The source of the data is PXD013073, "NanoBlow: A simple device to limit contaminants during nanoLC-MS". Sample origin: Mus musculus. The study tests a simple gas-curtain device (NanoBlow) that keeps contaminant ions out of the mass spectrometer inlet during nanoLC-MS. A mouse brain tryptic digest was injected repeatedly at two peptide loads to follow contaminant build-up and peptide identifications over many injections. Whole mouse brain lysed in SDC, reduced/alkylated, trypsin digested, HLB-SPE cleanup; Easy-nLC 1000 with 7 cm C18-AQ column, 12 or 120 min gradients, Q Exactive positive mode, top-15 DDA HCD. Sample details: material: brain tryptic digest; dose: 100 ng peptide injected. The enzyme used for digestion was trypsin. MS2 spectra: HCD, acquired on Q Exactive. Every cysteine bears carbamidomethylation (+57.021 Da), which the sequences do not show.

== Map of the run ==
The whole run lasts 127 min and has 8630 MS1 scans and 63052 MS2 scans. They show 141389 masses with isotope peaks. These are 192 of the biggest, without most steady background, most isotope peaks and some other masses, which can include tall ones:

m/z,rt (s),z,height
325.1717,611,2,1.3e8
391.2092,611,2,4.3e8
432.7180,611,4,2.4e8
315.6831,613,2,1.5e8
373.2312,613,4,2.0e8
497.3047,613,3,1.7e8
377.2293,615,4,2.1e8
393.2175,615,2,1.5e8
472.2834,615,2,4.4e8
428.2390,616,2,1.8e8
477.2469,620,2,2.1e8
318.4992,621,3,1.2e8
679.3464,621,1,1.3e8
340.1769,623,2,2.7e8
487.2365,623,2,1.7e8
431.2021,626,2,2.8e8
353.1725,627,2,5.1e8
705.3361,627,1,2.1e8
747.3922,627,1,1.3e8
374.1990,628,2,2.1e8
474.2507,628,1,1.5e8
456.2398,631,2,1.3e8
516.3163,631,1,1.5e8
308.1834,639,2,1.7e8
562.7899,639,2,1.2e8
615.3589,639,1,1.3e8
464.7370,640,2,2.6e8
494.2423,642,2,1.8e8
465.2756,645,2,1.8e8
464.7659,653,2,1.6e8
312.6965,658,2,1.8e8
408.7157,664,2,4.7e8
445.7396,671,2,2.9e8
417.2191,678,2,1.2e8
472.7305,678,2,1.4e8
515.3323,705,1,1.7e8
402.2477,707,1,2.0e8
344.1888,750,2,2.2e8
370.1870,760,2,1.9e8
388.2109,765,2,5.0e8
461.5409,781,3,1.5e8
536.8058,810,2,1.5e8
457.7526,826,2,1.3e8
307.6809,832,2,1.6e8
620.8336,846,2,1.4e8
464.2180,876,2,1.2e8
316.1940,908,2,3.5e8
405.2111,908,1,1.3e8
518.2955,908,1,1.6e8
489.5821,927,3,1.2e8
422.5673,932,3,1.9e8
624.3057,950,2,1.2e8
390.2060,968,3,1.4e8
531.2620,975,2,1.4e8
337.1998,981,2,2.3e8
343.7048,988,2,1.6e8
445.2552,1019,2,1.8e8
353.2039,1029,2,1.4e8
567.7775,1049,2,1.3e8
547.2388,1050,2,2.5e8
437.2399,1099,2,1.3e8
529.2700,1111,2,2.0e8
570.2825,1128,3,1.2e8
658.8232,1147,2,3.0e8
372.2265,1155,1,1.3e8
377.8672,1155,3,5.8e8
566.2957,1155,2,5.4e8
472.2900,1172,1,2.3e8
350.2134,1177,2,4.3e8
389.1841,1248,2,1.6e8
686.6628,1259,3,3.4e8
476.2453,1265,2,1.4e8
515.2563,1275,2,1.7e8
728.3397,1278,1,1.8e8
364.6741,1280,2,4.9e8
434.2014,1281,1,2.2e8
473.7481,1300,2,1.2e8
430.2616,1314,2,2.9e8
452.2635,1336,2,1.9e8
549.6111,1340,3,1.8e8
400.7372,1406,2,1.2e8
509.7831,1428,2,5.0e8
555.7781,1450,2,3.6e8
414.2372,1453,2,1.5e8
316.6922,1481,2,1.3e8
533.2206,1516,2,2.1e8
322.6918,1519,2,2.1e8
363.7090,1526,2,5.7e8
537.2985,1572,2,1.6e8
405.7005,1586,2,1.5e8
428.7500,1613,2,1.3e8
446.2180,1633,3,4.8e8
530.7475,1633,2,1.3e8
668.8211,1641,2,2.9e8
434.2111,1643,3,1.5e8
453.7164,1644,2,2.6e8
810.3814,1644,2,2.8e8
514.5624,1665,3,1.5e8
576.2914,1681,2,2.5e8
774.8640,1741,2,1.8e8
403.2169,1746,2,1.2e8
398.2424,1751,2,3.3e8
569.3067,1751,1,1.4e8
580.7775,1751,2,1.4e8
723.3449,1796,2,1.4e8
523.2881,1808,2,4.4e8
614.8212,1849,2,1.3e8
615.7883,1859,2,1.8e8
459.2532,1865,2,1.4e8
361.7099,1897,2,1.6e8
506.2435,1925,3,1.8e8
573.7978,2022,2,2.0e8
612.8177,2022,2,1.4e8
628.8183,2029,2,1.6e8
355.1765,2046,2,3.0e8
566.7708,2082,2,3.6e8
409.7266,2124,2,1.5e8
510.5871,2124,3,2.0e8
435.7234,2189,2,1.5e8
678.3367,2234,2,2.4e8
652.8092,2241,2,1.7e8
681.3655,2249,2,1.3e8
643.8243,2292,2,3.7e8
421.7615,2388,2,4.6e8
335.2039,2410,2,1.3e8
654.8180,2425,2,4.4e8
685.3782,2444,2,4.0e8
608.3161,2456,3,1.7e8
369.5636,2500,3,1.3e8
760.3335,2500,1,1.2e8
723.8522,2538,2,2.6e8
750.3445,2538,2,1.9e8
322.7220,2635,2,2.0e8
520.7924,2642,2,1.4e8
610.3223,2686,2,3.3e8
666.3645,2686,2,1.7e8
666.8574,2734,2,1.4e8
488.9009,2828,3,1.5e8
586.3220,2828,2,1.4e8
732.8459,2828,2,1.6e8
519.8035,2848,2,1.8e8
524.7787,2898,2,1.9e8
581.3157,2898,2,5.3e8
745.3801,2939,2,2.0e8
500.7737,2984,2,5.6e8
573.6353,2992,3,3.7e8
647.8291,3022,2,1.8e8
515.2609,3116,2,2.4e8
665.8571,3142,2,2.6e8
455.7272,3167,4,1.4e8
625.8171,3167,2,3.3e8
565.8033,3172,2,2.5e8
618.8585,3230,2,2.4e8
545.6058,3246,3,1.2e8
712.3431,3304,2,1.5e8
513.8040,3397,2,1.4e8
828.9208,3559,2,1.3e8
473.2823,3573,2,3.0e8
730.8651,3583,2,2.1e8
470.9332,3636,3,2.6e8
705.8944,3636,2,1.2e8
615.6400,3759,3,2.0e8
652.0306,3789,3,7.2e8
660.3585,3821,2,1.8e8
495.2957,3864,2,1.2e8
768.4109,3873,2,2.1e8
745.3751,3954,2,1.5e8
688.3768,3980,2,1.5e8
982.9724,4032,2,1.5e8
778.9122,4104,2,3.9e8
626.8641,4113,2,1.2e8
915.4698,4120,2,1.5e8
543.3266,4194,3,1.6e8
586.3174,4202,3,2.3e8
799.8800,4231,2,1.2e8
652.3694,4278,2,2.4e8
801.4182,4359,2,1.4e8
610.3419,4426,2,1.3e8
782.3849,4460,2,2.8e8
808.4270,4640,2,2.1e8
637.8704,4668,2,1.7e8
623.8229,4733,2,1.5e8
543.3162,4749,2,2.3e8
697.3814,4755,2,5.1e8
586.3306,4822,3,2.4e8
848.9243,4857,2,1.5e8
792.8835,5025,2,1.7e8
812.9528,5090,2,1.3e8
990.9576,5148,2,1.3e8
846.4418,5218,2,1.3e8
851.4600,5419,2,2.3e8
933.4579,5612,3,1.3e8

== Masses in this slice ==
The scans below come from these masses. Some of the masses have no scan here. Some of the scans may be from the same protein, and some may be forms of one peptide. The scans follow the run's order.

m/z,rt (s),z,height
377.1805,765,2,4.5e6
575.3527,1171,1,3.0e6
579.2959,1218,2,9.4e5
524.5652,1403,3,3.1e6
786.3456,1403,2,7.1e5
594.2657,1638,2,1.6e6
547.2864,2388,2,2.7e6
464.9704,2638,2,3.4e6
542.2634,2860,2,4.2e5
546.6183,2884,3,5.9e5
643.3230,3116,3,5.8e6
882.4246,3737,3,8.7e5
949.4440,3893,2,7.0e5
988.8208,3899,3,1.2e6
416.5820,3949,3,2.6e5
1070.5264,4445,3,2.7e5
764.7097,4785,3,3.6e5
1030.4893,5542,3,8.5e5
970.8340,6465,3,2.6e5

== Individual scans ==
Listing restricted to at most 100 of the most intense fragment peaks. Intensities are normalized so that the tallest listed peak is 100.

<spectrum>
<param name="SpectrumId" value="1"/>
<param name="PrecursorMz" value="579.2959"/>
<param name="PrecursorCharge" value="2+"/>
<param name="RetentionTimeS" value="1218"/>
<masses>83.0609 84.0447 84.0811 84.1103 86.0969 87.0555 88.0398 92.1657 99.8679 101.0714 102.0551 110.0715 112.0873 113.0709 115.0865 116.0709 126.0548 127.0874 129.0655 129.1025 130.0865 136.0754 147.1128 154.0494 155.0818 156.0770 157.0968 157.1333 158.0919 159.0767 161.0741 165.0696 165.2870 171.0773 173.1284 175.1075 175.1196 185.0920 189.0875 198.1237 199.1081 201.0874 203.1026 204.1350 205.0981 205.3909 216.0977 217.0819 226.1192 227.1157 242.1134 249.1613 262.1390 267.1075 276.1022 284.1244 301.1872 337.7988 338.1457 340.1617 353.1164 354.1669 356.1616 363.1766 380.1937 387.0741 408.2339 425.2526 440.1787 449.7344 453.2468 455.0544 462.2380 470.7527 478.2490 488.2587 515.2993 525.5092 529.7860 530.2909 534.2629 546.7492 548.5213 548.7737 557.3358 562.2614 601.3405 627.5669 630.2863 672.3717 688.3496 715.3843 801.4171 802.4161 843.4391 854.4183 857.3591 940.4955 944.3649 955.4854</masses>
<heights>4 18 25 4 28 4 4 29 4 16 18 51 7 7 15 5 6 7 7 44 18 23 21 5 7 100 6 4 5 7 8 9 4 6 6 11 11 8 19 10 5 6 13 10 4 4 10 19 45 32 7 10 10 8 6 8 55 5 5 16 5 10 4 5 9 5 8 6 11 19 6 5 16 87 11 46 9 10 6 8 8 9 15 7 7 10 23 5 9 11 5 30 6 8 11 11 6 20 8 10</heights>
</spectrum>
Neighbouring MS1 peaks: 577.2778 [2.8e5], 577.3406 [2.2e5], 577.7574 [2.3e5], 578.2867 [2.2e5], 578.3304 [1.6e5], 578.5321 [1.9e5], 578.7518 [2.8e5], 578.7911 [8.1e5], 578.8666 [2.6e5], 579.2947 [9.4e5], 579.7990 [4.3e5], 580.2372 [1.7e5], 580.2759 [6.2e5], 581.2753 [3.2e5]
Assignment: TTGPEASGGVPGK
Conf.: confident
Annotated peaks:
  84.0447 imm E-H2O
  84.0811 imm K-NH3
  102.0551 imm E
  129.1025 y1-H2O
  130.0865 y1-NH3
  147.1128 y1
  175.1075 a2
  185.0920 b2-H2O
  203.1026 b2
  204.1350 y2
  242.1134 b3-H2O
  301.1872 y3
  449.7344 y10 2+
  478.2490 y11 2+
  601.3405 y7
  672.3717 y8
  801.4171 y9
  955.4854 y11

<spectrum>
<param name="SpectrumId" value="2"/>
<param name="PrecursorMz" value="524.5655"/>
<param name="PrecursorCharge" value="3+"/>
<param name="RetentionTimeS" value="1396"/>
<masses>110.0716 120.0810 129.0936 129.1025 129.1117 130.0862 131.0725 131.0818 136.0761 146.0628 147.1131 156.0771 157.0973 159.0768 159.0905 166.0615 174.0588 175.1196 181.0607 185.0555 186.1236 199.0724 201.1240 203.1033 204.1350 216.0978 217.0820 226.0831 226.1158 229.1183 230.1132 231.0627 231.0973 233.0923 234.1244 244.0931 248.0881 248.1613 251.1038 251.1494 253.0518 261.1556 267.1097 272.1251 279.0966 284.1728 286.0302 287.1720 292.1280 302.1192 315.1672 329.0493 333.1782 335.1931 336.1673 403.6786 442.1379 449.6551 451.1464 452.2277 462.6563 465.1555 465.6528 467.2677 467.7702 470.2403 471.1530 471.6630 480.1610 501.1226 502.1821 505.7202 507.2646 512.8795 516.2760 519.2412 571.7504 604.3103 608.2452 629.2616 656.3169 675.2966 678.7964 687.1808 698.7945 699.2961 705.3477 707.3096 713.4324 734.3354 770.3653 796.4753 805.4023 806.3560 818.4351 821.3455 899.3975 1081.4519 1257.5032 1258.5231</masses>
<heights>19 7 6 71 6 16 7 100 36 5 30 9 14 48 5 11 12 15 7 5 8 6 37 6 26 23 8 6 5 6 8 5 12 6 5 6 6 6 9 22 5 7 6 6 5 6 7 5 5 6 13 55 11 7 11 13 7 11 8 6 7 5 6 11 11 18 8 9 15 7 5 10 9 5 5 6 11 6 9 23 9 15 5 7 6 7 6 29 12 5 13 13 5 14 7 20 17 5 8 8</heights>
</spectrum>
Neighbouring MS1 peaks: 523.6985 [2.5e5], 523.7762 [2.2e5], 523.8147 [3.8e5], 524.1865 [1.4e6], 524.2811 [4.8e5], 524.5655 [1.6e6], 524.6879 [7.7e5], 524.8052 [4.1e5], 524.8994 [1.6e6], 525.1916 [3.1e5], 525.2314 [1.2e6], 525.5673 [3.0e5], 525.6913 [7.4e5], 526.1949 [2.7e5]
Assignment: SAGVDDQENWHEGK
Conf.: confident
Annotated peaks:
  110.0716 imm H
  129.1025 y1-H2O
  130.0862 y1-NH3
  131.0818 a2
  147.1131 y1
  159.0768 b2
  159.0905 imm W
  186.1236 y2-H2O
  204.1350 y2
  216.0978 b3
  272.1251 internal GVD
  287.1720 a4
  315.1672 b4
  333.1782 y3
  452.2277 y4-H2O
  470.2403 y4
  505.7202 y8-NH3 2+
  571.7504 y9 2+
  629.2616 y10 2+
  656.3169 y5
  678.7964 y11 2+
  698.7945 y12-NH3 2+
  699.2961 y12-NH3 2+ isotope
  707.3096 y12 2+
  770.3653 y6
  899.3975 y7

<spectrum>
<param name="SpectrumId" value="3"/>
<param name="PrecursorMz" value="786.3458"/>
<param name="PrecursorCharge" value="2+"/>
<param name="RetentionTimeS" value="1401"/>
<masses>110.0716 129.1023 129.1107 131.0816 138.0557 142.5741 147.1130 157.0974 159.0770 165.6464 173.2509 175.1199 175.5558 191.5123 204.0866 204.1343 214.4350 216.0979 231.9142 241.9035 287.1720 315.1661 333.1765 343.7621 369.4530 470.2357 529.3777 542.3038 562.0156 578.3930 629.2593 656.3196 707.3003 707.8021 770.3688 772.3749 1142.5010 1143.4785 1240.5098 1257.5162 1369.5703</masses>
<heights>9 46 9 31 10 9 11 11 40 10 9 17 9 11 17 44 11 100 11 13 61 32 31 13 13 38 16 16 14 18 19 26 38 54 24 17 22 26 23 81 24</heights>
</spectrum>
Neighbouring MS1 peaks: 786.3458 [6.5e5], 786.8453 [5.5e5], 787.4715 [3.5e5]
The same neutral mass as scan 2, in a different charge state and at about the same time. Recurring here: scan 2's b4, y1, y2, y3, y4, y5, y10 2+ and y12 2+.
Assignment: SAGVDDQENWHEGK
Conf.: confident
Annotated peaks:
  110.0716 imm H
  129.1023 y1-H2O
  131.0816 a2
  147.1130 y1
  157.0974 internal GV
  159.0770 b2
  204.1343 y2
  216.0979 b3
  287.1720 a4
  315.1661 b4
  333.1765 y3
  470.2357 y4
  629.2593 y10 2+
  656.3196 y5
  707.3003 y12 2+
  707.8021 y12 2+ isotope
  1257.5162 y10

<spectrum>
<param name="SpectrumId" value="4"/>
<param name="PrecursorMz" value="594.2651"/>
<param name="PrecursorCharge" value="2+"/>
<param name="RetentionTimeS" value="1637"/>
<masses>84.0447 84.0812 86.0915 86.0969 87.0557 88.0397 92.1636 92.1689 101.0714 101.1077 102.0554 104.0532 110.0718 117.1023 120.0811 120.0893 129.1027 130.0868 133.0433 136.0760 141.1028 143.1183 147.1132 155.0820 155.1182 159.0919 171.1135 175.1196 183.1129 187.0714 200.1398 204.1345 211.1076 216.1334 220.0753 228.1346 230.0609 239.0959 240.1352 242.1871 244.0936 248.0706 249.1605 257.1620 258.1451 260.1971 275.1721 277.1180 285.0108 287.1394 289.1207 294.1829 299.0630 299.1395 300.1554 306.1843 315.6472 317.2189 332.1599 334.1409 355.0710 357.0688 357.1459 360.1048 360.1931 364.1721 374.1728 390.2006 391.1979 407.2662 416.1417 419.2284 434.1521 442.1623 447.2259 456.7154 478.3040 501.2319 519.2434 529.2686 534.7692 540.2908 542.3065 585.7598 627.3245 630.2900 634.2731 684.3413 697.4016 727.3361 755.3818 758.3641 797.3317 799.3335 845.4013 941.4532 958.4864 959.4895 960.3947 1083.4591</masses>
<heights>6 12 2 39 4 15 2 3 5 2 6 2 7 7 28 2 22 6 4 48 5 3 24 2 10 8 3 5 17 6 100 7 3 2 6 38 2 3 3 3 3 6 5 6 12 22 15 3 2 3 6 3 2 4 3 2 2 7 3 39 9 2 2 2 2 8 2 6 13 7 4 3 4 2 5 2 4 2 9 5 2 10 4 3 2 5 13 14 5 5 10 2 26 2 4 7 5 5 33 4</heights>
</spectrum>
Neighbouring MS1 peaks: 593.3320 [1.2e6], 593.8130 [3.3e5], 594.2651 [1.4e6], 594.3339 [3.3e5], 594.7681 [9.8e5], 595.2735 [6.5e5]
Assignment: NLYYDEDQK
Conf.: confident
Annotated peaks:
  84.0447 imm E-H2O
  84.0812 imm K-NH3
  86.0969 imm L/I
  87.0557 a1
  88.0397 imm D
  101.0714 imm Q
  101.1077 imm K
  102.0554 imm E
  129.1027 y1-H2O
  130.0868 y1-NH3
  136.0760 imm Y
  147.1132 y1
  200.1398 a2
  211.1076 b2-NH3
  228.1346 b2
  244.0936 internal DQ
  257.1620 y2-H2O
  258.1451 y2-NH3
  275.1721 y2
  360.1048 internal DED
  374.1728 b3-NH3
  390.2006 y3
  391.1979 b3
  442.1623 internal YYD
  501.2319 y4-H2O
  519.2434 y4
  585.7598 prec-NH3 2+
  634.2731 y5
  797.3317 y6
  960.3947 y7

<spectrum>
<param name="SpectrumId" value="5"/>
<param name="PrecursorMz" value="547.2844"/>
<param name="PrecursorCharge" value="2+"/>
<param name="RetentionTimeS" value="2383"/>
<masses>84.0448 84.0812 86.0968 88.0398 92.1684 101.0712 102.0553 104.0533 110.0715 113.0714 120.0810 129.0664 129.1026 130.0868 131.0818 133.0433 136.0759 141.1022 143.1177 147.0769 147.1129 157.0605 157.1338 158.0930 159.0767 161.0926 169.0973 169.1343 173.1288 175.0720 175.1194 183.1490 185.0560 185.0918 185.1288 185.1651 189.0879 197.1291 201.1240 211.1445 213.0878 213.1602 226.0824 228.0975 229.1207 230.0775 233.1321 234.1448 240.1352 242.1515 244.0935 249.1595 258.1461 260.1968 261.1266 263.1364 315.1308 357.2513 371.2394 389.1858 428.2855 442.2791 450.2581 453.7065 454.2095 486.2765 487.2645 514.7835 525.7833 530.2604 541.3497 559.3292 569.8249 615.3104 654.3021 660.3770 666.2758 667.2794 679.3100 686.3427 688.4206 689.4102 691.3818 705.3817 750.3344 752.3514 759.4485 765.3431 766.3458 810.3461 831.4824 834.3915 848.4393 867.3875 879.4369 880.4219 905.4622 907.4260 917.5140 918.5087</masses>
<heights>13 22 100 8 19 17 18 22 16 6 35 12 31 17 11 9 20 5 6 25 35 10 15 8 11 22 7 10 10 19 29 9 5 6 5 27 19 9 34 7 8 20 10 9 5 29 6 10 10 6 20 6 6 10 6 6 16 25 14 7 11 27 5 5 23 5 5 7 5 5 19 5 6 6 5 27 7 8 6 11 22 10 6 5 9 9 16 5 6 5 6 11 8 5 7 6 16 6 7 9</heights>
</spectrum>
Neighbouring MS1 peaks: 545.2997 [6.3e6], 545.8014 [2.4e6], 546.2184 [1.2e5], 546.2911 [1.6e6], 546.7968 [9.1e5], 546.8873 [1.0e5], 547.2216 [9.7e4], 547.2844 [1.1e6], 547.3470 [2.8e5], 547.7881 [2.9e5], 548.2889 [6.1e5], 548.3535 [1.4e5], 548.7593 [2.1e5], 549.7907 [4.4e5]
Assignment: TSGCFVAPVR
Conf.: confident
Annotated peaks:
  120.0810 imm F
  133.0433 imm C(cam)
  158.0930 y1-NH3
  161.0926 a2
  175.1194 y1
  189.0879 b2
  228.0975 b3-H2O
  371.2394 y3
  442.2791 y4
  541.3497 y5
  688.4206 y6
  848.4393 y7
  905.4622 y8

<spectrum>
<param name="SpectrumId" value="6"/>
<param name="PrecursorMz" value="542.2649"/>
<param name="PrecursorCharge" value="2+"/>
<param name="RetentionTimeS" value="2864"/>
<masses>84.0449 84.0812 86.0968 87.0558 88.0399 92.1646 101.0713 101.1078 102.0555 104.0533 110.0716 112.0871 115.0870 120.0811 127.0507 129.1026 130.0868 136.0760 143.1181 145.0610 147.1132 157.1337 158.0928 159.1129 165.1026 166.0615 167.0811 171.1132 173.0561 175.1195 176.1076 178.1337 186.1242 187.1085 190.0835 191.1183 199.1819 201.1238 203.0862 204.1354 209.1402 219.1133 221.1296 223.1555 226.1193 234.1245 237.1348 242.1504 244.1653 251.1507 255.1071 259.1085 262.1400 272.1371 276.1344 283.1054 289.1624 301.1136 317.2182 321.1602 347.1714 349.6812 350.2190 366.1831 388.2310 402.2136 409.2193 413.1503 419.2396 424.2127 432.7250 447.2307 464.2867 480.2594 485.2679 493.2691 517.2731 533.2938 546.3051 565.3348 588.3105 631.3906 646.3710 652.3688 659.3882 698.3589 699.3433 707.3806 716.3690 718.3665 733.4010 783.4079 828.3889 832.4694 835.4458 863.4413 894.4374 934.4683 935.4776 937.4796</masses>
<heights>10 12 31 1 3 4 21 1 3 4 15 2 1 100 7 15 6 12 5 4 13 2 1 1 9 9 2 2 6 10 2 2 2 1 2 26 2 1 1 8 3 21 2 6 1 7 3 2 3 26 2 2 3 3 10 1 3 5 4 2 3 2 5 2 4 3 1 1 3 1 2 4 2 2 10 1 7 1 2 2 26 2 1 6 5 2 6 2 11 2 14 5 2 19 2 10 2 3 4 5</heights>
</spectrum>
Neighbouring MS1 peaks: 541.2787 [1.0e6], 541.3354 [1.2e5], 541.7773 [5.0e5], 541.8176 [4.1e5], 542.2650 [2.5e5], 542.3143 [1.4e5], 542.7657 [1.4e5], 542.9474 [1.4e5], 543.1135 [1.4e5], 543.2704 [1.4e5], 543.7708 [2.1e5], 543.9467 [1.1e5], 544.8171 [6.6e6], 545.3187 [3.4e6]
Assignment: GDQMSTFLGK
Conf.: confident
Annotated peaks:
  84.0449 imm Q-NH3
  84.0812 imm K-NH3
  86.0968 imm L/I
  88.0399 imm D
  101.0713 imm Q
  101.1078 imm K
  104.0533 imm M
  120.0811 imm F
  129.1026 y1-H2O
  130.0868 y1-NH3
  145.0610 a2
  147.1132 y1
  173.0561 b2
  186.1242 y2-H2O
  187.1085 y2-NH3
  204.1354 y2
  283.1054 b3-H2O
  301.1136 b3
  317.2182 y3
  447.2307 y8-H2O 2+
  464.2867 y4
  565.3348 y5
  652.3688 y6
  783.4079 y7
  894.4374 y8-NH3
Further peaks fit a co-eluting peptide: FAFQAEVNR, 2+, precursor 541.28. Ions: y1 175.1195, b2 219.1133, y2 289.1624, b3 366.1831, y3 388.2310, y4 517.2731, y5 588.3105, y6 716.3690, y7 863.4413

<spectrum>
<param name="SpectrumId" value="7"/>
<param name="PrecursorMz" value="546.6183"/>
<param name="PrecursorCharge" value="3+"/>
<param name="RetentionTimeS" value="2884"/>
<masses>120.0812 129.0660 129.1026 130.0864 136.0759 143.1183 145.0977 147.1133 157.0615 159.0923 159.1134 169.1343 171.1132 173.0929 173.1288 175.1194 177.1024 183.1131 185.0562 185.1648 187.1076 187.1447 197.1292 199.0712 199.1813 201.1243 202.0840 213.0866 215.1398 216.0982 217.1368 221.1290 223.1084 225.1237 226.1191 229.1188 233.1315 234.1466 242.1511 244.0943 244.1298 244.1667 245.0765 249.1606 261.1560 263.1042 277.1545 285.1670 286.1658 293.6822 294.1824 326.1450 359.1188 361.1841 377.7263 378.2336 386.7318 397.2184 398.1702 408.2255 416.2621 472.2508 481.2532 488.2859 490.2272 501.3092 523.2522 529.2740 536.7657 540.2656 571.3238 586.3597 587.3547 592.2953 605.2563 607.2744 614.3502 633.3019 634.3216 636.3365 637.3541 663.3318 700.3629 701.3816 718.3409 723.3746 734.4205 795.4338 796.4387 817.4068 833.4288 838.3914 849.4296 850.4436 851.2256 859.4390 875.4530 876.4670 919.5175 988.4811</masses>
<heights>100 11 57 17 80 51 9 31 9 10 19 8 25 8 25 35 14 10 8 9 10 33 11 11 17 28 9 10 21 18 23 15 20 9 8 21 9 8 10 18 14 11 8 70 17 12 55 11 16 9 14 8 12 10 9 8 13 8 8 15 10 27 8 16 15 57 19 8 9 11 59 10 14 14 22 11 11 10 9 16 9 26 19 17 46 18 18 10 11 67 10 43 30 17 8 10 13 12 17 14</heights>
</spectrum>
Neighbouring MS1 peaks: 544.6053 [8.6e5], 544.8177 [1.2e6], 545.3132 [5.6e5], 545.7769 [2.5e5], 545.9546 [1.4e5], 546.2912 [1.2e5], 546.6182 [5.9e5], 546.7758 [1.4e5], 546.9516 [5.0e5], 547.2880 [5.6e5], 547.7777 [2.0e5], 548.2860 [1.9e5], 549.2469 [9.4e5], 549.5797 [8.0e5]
Assignment: KKDEISVDSLDFNK
Conf.: confident
Annotated peaks:
  120.0812 imm F
  129.1026 b2 2+
  130.0864 y1-NH3
  147.1133 y1
  244.1298 y2-NH3
  261.1560 y2
  408.2255 y3
  523.2522 y4
  586.3597 a5
  614.3502 b5
  636.3365 y5
  701.3816 b6
  723.3746 y6
  838.3914 y7
Further peaks fit a co-eluting peptide: NEDFVEIAR, 2+, precursor 546.77. Ions: y1 175.1194, b2 244.0943, b3 359.1188, y4 488.2859, y5 587.3547, b5 605.2563, y6 734.4205

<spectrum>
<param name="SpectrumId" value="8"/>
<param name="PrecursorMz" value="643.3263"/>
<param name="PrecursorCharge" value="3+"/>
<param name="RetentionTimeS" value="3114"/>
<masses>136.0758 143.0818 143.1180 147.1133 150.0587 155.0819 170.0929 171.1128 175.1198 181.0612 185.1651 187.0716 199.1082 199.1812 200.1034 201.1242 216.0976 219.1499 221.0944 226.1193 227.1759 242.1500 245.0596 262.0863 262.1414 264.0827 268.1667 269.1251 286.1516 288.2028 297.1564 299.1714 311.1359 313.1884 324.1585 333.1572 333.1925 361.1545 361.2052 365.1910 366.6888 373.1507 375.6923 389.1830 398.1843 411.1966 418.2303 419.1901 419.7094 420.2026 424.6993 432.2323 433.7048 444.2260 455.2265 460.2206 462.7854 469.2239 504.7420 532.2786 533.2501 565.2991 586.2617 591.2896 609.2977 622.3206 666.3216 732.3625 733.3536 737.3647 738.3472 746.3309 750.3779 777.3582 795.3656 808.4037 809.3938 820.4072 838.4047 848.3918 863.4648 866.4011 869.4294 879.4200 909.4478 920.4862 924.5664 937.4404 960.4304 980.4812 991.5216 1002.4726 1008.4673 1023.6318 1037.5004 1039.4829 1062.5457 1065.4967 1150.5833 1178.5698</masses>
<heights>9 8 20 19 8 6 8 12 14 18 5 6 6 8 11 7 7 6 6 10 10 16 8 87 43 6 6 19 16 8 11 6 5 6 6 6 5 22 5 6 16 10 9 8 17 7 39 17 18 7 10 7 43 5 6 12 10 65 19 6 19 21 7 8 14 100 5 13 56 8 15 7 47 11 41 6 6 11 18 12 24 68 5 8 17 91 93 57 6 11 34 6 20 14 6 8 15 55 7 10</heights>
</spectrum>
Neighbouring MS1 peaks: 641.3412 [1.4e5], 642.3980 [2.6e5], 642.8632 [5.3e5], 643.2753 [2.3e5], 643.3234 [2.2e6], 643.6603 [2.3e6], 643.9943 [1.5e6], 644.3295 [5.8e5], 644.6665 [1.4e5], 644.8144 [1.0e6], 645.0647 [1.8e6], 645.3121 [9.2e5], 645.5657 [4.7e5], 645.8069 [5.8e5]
Assignment: ERPPEEGAAAGLQGFGVDK
Conf.: confident
Annotated peaks:
  143.0818 internal AA
  143.1180 internal GL-CO
  147.1133 y1
  171.1128 internal GL
  187.0716 internal EG
  200.1034 internal GAA
  242.1500 internal LQ
  262.1414 y2
  269.1251 b2-NH3
  286.1516 b2
  299.1714 internal GLQ
  313.1884 internal AAGL
  324.1585 internal PPE
  333.1572 internal QGF
  361.2052 y3
  365.1910 b3-H2O
  366.6888 y7-H2O 2+
  375.6923 y7 2+
  389.1830 b7-H2O 2+
  398.1843 b7 2+
  418.2303 y4
  419.1901 internal FGVD
  424.6993 b8-H2O 2+
  432.2323 y8 2+
  433.7048 b8 2+
  460.2206 b9-H2O 2+
  469.2239 b9 2+
  504.7420 b10 2+
  533.2501 b11 2+
  565.2991 y5
  591.2896 b5-H2O
  609.2977 b5
  622.3206 y6
  732.3625 y7-H2O
  733.3536 y7-NH3
  738.3472 b6
  750.3779 y7
  777.3582 b7-H2O
  795.3656 b7
  838.4047 a8
  848.3918 b8-H2O
  863.4648 y8
  866.4011 b8
  909.4478 a9
  920.4862 y9
  937.4404 b9
  980.4812 a10
  991.5216 y10
  1008.4673 b10
  1037.5004 a11
  1065.4967 b11
  1150.5833 a12
  1178.5698 b12

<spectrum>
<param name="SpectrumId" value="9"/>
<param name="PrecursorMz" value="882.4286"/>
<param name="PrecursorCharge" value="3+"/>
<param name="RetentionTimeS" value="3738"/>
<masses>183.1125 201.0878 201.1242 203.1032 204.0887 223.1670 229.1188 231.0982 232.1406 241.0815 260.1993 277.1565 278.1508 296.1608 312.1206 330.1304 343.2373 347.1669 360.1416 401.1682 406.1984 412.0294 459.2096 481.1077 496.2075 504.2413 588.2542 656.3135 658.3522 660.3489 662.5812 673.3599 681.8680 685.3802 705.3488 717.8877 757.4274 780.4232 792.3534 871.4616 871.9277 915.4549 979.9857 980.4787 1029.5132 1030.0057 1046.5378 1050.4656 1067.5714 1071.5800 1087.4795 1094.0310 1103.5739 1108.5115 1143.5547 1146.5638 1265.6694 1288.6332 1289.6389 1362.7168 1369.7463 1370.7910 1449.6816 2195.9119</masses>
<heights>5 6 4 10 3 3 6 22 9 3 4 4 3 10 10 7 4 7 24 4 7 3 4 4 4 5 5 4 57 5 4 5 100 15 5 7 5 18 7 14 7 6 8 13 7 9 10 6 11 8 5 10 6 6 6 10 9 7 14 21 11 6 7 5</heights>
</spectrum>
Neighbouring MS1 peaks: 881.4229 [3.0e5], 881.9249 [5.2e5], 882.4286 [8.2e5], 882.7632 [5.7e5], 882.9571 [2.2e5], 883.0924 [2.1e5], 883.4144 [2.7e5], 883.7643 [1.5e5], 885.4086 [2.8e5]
Assignment: TEEVEVESEEDPILEHPPENPVK
Conf.: confident
Annotated peaks:
  203.1032 a2
  231.0982 b2
  343.2373 y3
  360.1416 b3
  459.2096 b4
  588.2542 b5
  685.3802 y12 2+
  780.4232 y7
  871.9277 y15 2+
  915.4549 y16 2+
  979.9857 y17 2+
  980.4787 y17 2+ isotope
  1029.5132 y18 2+
  1030.0057 y18 2+ isotope
  1046.5378 y9
  1094.0310 y19 2+
  1143.5547 y20 2+
  1369.7463 y12

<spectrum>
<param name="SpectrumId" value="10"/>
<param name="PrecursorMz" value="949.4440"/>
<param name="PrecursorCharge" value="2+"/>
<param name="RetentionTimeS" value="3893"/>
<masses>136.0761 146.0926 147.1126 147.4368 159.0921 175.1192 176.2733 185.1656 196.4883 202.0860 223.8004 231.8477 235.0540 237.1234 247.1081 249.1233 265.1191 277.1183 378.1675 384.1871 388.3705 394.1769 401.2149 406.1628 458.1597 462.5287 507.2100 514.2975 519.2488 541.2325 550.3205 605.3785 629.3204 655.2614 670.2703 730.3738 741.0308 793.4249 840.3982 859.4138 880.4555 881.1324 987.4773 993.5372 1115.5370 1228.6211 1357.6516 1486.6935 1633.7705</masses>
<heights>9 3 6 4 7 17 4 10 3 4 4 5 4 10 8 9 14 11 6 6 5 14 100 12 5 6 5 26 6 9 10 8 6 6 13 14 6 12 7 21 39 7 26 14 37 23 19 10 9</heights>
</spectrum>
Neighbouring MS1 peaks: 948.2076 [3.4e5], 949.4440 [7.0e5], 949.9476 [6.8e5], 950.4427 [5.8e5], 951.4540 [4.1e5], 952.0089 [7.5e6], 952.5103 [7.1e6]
Assignment: YTFEEIQQETDIPER
Conf.: confident
Annotated peaks:
  136.0761 imm Y
  175.1192 y1
  237.1234 a2
  247.1081 b2-H2O
  249.1233 internal TF
  265.1191 b2
  277.1183 internal FE
  378.1675 internal TFE
  384.1871 a3
  394.1769 b3-H2O
  401.2149 y3
  406.1628 internal FEE
  507.2100 internal TFEE
  514.2975 y4
  519.2488 internal FEEI
  541.2325 b4
  629.3204 y5
  670.2703 b5
  730.3738 y6
  859.4138 y7
  987.4773 y8
  1115.5370 y9
  1228.6211 y10
  1357.6516 y11
  1486.6935 y12
  1633.7705 y13

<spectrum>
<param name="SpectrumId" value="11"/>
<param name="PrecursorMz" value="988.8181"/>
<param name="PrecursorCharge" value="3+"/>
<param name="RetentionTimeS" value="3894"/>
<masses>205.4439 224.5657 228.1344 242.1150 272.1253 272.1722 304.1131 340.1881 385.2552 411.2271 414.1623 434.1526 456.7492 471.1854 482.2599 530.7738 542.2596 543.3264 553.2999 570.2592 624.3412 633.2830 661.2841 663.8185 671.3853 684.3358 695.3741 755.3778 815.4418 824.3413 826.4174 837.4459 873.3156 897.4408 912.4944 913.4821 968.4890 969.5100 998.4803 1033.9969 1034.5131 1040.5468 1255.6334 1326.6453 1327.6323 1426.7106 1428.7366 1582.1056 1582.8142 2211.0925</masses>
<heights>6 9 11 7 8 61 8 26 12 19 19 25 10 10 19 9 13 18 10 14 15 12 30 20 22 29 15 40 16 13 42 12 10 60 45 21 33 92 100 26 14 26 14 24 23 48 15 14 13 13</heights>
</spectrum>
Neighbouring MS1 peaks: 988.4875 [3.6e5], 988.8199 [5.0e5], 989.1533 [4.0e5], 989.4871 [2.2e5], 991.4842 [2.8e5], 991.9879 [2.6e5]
Assignment: AEAEM(ox)VYQTKFQELQLAAGRHGDDLK
Conf.: unlikely
Also possible: AEAEAWYQTKFETLQAQAGKHGDDLR at M+1 [unlikely]
Different peptides fit this precursor.
Annotated peaks under the best match:
  272.1253 b3
  684.3358 y6
  968.4890 y9
  1034.5131 b18 2+

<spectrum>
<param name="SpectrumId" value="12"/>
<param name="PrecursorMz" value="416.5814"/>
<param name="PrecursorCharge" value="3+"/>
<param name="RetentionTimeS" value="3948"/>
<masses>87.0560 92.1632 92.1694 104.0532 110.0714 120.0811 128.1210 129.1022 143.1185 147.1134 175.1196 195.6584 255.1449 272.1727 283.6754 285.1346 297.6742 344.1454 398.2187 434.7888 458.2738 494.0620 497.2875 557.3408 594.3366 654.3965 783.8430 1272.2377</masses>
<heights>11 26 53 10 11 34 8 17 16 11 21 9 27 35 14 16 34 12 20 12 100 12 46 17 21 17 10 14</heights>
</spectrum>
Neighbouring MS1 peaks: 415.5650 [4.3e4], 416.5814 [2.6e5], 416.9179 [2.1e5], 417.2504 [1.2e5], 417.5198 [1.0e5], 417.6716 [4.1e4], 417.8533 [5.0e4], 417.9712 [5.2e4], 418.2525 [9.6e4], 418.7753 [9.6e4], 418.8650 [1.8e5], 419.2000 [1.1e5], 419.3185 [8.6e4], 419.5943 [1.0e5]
Assignment: FHLVPPVSVPR
Conf.: confident
Annotated peaks:
  110.0714 imm H
  120.0811 imm F
  175.1196 y1
  255.1449 y2-NH3
  272.1727 y2
  285.1346 b2
  297.6742 b5 2+
  398.2187 b3
  458.2738 y4
  497.2875 b4
  557.3408 y5
  594.3366 b5
  654.3965 y6

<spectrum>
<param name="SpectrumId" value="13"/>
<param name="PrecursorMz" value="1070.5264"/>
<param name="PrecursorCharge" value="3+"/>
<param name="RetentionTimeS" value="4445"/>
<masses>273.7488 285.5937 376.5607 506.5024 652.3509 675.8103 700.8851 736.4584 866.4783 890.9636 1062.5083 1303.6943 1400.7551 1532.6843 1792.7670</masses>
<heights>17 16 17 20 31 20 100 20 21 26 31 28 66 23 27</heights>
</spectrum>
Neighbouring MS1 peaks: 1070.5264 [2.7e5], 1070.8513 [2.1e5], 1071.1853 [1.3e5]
Assignment: SPGAFDM(ox)SGVGGSLAESVGSPPPAATPTPTPPTR
Conf.: possible
Annotated peaks:
  652.3509 y13 2+
  700.8851 y14 2+
  866.4783 y8
  1303.6943 y13
  1400.7551 y14

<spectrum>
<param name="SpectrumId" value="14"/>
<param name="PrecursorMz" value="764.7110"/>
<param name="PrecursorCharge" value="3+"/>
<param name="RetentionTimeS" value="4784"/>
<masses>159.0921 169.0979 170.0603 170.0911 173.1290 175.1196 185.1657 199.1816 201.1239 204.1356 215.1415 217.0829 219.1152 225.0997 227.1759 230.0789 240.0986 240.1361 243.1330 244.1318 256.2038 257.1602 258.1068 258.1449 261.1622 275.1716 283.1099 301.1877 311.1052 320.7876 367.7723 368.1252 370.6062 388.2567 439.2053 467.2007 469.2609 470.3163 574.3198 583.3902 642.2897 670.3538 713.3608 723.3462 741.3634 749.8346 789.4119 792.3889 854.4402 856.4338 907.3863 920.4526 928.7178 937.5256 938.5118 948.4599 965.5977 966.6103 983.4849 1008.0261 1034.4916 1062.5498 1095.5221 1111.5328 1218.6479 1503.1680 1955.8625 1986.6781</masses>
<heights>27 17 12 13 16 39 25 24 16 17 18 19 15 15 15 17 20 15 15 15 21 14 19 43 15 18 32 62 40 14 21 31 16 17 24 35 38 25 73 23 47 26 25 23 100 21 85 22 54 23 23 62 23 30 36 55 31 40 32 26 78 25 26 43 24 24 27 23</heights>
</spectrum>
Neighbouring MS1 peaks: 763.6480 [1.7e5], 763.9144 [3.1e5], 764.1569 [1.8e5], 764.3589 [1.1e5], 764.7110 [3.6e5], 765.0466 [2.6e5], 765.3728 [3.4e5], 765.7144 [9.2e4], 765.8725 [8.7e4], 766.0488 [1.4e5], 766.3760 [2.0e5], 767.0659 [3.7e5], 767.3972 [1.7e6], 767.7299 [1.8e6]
Assignment: EIHDFVLEQFNMSQGELQK
Conf.: confident
Annotated peaks:
  215.1415 a2
  243.1330 b2
  257.1602 y2-H2O
  258.1449 y2-NH3
  275.1716 y2
  388.2567 y3
  574.3198 y5
  642.2897 b5
  713.3608 a6
  723.3462 b6-H2O
  741.3634 b6
  789.4119 y7
  854.4402 b7
  920.4526 y8
  983.4849 b8
  1034.4916 y9
  1111.5328 b9

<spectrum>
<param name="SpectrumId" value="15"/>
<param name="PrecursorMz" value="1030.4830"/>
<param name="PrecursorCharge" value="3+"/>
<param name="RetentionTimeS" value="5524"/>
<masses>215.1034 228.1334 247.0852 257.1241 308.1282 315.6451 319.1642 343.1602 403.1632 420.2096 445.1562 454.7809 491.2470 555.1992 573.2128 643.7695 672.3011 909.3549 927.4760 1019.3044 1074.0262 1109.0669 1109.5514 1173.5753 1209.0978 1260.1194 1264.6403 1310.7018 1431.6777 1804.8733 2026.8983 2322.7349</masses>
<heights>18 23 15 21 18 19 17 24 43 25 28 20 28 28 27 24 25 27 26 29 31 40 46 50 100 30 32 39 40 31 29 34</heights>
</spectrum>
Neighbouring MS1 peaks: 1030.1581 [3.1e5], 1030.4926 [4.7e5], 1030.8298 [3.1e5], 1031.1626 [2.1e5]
Assignment: GAVDDDVAEADIISTVEFNHSGELLATGDK at M+1
Conf.: likely
Annotated peaks:
  215.1034 internal VD
  228.1334 b3
  319.1642 y3
  343.1602 b4
  420.2096 y4
  445.1562 internal VDDD
  491.2470 y5
  555.1992 b6-H2O
  573.2128 b6
  1109.0669 y21 2+
  1109.5514 y11-H2O
  1173.5753 y22 2+
  1209.0978 y23 2+
  1804.8733 y17

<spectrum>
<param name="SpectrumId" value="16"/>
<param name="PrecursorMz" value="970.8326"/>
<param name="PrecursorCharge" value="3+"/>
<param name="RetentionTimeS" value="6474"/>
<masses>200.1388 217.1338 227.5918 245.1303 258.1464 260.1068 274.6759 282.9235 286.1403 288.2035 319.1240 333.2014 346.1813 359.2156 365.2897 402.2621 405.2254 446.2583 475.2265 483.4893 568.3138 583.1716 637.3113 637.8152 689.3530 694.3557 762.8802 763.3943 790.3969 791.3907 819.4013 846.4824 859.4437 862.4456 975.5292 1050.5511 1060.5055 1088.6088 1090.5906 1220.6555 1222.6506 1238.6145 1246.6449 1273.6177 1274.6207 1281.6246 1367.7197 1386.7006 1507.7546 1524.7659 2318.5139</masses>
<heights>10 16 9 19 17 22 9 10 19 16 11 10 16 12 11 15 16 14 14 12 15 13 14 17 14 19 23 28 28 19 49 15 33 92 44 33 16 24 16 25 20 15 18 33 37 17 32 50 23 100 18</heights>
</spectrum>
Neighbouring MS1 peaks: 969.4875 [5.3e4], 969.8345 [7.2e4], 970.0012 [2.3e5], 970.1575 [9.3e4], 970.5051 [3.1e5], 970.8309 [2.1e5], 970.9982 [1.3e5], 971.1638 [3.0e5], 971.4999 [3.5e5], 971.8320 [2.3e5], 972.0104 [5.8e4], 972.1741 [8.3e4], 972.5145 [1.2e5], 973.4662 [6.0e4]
Assignment: DGIEPGHIPGSVNIPFTEFLTNEGLEK
Conf.: probable
Annotated peaks:
  258.1464 a3
  286.1403 b3
  405.2254 internal PGHI
  446.2583 y4
  568.3138 internal PGSVNI
  637.3113 b13 2+
  637.8152 b13 2+ isotope
  689.3530 y6
  762.8802 y13 2+
  790.3969 y7
  819.4013 b8
  1050.5511 y9
  1060.5055 b11
  1273.6177 b13
  1274.6207 b13 isotope
  1386.7006 b14
  1507.7546 y13-NH3
  1524.7659 y13

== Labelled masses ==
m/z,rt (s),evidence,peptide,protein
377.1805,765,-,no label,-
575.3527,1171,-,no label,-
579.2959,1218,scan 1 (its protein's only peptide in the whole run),TTGPEASGGVPGK,Cpne5 (rests on one peptide)
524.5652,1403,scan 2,SAGVDDQENWHEGK,Lap3
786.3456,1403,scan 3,SAGVDDQENWHEGK,Lap3
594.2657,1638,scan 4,NLYYDEDQK,Ca4
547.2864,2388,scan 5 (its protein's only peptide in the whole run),TSGCFVAPVR,Cbln3 (rests on one peptide)
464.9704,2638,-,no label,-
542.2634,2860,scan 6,GDQMSTFLGK,Slc25a25
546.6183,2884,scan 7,KKDEISVDSLDFNK,Ppp2r2a (or a close relative)
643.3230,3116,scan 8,ERPPEEGAAAGLQGFGVDK,Cmtm5
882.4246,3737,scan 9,TEEVEVESEEDPILEHPPENPVK,Impact
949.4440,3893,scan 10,YTFEEIQQETDIPER,Cul3
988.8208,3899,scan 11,AEAEM(ox)VYQTKFQELQLAAGRHGDDLK (only a guess),-
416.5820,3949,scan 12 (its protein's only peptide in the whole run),FHLVPPVSVPR,Pitpnm3 (rests on one peptide)
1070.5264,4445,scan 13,SPGAFDM(ox)SGVGGSLAESVGSPPPAATPTPTPPTR (uncertain),"Epn1, if the peptide is right"
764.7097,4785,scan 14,EIHDFVLEQFNMSQGELQK,Pi4ka
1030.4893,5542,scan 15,GAVDDDVAEADIISTVEFNHSGELLATGDK at M+1 (uncertain),"Ppp2r2a, if the peptide is right"
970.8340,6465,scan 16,DGIEPGHIPGSVNIPFTEFLTNEGLEK,Mpst